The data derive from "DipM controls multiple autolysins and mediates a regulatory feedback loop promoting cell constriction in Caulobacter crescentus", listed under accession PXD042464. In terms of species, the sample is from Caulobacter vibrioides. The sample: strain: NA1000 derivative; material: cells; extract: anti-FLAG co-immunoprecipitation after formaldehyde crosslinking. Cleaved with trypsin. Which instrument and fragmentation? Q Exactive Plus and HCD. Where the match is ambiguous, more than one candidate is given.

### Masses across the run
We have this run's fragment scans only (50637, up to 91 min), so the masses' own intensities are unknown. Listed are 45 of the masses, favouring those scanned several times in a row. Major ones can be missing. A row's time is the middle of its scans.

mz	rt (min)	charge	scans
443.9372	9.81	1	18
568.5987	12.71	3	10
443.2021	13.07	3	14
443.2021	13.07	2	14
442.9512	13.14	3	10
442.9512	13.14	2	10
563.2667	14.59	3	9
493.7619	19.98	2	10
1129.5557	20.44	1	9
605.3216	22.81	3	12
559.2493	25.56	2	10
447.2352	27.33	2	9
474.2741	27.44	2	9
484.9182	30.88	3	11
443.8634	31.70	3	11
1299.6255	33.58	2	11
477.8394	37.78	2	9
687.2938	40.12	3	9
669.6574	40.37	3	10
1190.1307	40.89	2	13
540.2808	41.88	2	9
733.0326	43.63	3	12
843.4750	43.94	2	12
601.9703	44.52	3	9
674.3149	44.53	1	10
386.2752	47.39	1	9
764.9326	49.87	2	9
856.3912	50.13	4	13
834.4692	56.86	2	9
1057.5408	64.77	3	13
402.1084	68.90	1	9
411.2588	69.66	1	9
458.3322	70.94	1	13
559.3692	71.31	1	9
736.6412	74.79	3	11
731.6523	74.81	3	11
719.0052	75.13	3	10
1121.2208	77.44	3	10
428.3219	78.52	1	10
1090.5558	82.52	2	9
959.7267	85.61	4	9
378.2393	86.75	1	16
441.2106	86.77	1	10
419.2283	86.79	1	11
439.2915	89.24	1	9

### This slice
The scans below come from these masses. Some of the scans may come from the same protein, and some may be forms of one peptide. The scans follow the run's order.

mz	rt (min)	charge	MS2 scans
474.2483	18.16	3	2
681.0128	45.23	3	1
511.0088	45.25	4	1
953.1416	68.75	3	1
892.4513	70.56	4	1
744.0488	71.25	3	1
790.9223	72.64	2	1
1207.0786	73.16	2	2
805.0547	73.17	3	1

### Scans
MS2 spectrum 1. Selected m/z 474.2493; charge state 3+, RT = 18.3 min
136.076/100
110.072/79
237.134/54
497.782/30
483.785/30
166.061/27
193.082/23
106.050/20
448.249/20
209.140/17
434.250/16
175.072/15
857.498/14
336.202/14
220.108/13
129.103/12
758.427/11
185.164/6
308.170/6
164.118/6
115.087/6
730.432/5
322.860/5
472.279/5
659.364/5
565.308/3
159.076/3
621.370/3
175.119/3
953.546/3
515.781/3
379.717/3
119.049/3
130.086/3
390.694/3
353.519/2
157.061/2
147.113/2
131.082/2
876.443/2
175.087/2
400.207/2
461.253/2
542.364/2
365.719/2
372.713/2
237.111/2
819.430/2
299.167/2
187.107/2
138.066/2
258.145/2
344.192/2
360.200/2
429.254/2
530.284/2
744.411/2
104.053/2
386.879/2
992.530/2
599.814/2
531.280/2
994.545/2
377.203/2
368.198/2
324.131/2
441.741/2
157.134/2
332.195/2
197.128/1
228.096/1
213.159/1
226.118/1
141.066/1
Annotation: 106.050 is y1; 110.072 is imm. H; 131.082 is int. AS-CO; 136.076 is imm. Y; 141.066 is int. AS-H2O; 159.076 is int. AS; 175.072 is y2-H2O; 185.164 is int. VL-CO; 193.082 is y2; 209.140 is a2; 213.159 is int. VL; 237.134 is b2; 308.170 is int. HGL; 336.202 is b3; 372.713 is b7²⁺; 429.254 is b8²⁺; 497.782 is b9²⁺; 744.411 is b7; 857.498 is b8; 994.545 is b9
Putative peptide: VHVLTHGLHYASS, probability 99%
Protein: Branched-chain-amino-acid aminotransferase (ilvE, A0A0H3CB77)

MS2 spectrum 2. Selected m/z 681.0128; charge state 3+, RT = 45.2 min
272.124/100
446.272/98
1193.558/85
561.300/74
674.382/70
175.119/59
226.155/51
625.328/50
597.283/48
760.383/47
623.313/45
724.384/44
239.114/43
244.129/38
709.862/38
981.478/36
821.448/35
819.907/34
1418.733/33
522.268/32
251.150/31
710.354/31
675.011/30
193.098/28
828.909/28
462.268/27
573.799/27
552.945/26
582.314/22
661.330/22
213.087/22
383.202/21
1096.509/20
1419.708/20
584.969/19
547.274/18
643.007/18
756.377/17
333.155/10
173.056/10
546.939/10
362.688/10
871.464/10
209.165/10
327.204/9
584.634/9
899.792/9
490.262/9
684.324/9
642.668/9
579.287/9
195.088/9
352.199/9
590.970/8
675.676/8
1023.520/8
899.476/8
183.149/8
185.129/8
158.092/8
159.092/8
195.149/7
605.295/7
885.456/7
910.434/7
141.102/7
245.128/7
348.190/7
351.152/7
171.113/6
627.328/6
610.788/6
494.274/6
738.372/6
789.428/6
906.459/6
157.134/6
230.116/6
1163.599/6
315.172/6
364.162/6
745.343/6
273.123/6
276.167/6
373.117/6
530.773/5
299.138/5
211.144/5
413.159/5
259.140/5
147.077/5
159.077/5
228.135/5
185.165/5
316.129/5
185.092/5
Annotation: 158.092 is y1-NH3; 171.113 is int. GI; 173.056 is b2; 175.119 is y1; 185.092 is int. PD-CO; 213.087 is int. PD; 226.155 is int. PK; 239.114 is int. HT; 244.129 is a3; 251.150 is int. LH; 259.140 is y2-NH3; 272.124 is b3; 276.167 is y2; 327.204 is int. TPK; 352.199 is int. LHT; 373.117 is int. PDC(cam); 446.272 is y4; 494.274 is a5; 522.268 is b5; 530.773 is b10²⁺; 561.300 is y5; 597.283 is y10²⁺; 605.295 is b6-H2O; 610.788 is b11²⁺; 623.313 is b6; 642.668 is y17³⁺; 643.007 is y17³⁺ 13C; 661.330 is y11²⁺; 674.382 is y6; 675.011 is prec-H2O³⁺; 684.324 is b12²⁺; 709.862 is y12²⁺; 760.383 is y13²⁺; 819.907 is y14-H2O²⁺; 821.448 is y7; 828.909 is y14²⁺; 885.456 is y15²⁺; 981.478 is y8; 1096.509 is y9; 1193.558 is y10
Putative peptide: DGVLHTPKPDC(cam)FLDGITR, probability 99%
Protein: Branched-chain-amino-acid aminotransferase (ilvE, A0A0H3CB77)

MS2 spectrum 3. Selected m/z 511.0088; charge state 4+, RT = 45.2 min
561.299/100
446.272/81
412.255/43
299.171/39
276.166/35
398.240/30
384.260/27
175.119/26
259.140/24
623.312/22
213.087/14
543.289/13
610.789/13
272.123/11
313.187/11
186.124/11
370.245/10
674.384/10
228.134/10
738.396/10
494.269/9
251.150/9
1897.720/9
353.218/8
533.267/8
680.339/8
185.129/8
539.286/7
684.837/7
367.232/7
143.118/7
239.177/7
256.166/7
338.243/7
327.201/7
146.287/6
The same neutral mass as scan 2, at another charge and at about the same time. The peaks in common include scan 2's b3, b6, b11²⁺, y1, y2, y4, y5 and y6.
Annotation: 175.119 is y1; 186.124 is y3-H2O²⁺; 213.087 is int. PD; 251.150 is int. LH; 259.140 is y2-NH3; 272.123 is b3; 276.166 is y2; 327.201 is int. TPK; 446.272 is y4; 543.289 is y5-H2O; 561.299 is y5; 610.789 is b11²⁺; 623.312 is b6; 674.384 is y6
Putative peptide: DGVLHTPKPDC(cam)FLDGITR, probability 90%
Protein: Branched-chain-amino-acid aminotransferase (ilvE, A0A0H3CB77)

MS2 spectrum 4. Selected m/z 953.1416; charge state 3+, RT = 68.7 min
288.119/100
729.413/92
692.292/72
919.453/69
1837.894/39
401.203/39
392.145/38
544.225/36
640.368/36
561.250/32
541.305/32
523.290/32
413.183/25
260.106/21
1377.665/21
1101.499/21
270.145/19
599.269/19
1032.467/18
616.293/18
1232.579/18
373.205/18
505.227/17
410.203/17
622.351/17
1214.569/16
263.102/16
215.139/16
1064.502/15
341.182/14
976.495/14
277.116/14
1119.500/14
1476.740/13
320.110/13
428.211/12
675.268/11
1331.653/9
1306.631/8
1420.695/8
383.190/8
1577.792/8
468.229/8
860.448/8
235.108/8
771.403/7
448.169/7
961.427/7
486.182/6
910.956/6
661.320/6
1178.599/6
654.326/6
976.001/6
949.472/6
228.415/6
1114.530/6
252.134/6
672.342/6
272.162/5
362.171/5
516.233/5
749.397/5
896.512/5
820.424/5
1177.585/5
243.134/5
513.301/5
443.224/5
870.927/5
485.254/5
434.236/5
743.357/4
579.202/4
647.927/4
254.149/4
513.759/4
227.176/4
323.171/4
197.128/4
Annotation: 272.162 is y3-NH3; 288.119 is b3; 362.171 is int. PYT; 373.205 is y4-NH3; 383.190 is b4-H2O; 392.145 is int. DFE; 401.203 is b4; 505.227 is int. LDFE; 661.320 is int. PYTVAE; 749.397 is y7; 870.927 is y16²⁺; 919.453 is y17²⁺; 949.472 is y9; 976.001 is y18²⁺; 976.495 is y18²⁺ 13C; 1064.502 is y10; 1177.585 is y11; 1306.631 is y12; 1377.665 is y13; 1476.740 is y14; 1577.792 is y15; 1837.894 is y17
Putative peptide: SAEILDFEIPYTVAEIDEAC(cam)KATAAK via the M+2 peak, probability 99%
Protein: Branched-chain-amino-acid aminotransferase (ilvE, A0A0H3CB77)

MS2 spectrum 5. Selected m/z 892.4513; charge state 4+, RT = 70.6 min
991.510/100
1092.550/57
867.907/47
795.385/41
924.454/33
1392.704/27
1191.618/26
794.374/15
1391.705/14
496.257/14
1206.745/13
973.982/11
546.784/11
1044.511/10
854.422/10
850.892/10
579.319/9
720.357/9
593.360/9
Annotation: 496.257 is y9²⁺; 546.784 is y10²⁺; 579.319 is y5; 794.374 is b13²⁺; 795.385 is y7; 867.907 is b14²⁺; 924.454 is b15²⁺; 973.982 is b16²⁺; 991.510 is y9; 1044.511 is b18-NH3²⁺; 1092.550 is y10; 1191.618 is y11; 1391.705 is y13; 1392.704 is y26-H2O²⁺
Putative peptide: HIQKEELATFTEC(cam)FIVGTAAEVTPVSEVGEFK, probability 90%
Protein: Branched-chain-amino-acid aminotransferase (ilvE, A0A0H3CB77)

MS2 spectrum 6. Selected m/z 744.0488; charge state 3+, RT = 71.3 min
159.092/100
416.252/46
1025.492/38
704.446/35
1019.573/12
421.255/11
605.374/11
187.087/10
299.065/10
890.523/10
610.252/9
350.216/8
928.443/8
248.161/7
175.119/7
Annotation: 159.092 is imm. W; 248.161 is y2; 350.216 is b3; 416.252 is y4; 421.255 is b4; 605.374 is b6; 610.252 is int. PSYFD; 704.446 is b7; 890.523 is b8; 928.443 is y8; 1019.573 is b9; 1025.492 is y9
Putative peptide: IHVAIAVWEWPSYFDPATK, probability 99%
Protein: Branched-chain-amino-acid aminotransferase (ilvE, A0A0H3CB77)

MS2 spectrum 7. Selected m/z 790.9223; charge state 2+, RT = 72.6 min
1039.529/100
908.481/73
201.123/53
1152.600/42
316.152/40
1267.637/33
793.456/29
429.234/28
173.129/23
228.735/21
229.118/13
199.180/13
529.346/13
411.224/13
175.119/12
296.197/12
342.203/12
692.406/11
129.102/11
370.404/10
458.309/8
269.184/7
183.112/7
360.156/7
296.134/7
Annotation: 173.129 is a2; 175.119 is y1; 183.112 is b2-H2O; 201.123 is b2; 229.118 is int. LD; 296.197 is b3-H2O; 316.152 is int. SLD; 342.203 is int. LDL; 360.156 is int. DLM; 411.224 is b4-H2O; 429.234 is b4; 458.309 is y4; 529.346 is y5; 692.406 is y6; 793.456 is y7; 908.481 is y8; 1039.529 is y9; 1152.600 is y10; 1267.637 is y11
Putative peptide: LSLDLMDTYAALVR, probability 99%
Protein: Branched-chain-amino-acid aminotransferase (ilvE, A0A0H3CB77)

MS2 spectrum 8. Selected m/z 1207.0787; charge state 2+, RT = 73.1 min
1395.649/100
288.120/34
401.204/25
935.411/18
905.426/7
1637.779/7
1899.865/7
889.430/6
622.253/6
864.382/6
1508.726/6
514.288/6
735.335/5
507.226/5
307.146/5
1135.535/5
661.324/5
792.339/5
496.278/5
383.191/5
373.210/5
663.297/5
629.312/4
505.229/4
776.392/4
Annotation: 288.120 is b3; 307.146 is y2; 373.210 is a4; 383.191 is b4-H2O; 401.204 is b4; 496.278 is b5-H2O; 505.229 is int. LDFE; 507.226 is y4; 514.288 is b5; 622.253 is y5; 629.312 is b6; 661.324 is int. PYTVAE; 735.335 is y6; 776.392 is b7; 864.382 is y7; 905.426 is b8; 935.411 is y8; 1135.535 is y10; 1395.649 is y12; 1508.726 is y13; 1637.779 is y14; 1899.865 is y16
Putative peptide: SAEILDFEIPYTVAEIDEAC(cam)K, probability 99%
Protein: Branched-chain-amino-acid aminotransferase (ilvE, A0A0H3CB77)

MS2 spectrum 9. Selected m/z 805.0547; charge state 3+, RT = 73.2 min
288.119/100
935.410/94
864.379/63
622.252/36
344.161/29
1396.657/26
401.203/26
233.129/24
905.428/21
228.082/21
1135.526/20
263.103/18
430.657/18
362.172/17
Same neutral mass as scan 8, in a different charge state and at about the same time. Recurring here: that scan's b3, b4, b8, y5, y7, y8 and y10.
Annotation: 263.103 is int. DF; 288.119 is b3; 344.161 is int. PYT-H2O; 362.172 is int. PYT; 401.203 is b4; 622.252 is y5; 864.379 is y7; 905.428 is b8; 935.410 is y8; 1135.526 is y10
Putative peptide: SAEILDFEIPYTVAEIDEAC(cam)K, probability 90%
Protein: Branched-chain-amino-acid aminotransferase (ilvE, A0A0H3CB77)

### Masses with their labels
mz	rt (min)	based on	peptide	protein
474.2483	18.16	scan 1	VHVLTHGLHYASS	ilvE
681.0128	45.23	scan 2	DGVLHTPKPDC(cam)FLDGITR	ilvE
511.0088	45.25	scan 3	DGVLHTPKPDC(cam)FLDGITR	ilvE
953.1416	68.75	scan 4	SAEILDFEIPYTVAEIDEAC(cam)KATAAK via the M+2 peak	ilvE
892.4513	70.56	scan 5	HIQKEELATFTEC(cam)FIVGTAAEVTPVSEVGEFK	ilvE
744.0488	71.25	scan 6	IHVAIAVWEWPSYFDPATK	ilvE
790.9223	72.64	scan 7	LSLDLMDTYAALVR	ilvE
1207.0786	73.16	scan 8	SAEILDFEIPYTVAEIDEAC(cam)K	ilvE
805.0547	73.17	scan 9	SAEILDFEIPYTVAEIDEAC(cam)K	ilvE

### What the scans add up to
- Scans 1, 2, 3, 4, 5, 6, 7, 8 and 9: 7 peptides of Branched-chain-amino-acid aminotransferase (ilvE, A0A0H3CB77). These scans cover residues 27-39, 64-89, 117-135, 204-221, 239-270 and 276-289 of its 296 residues.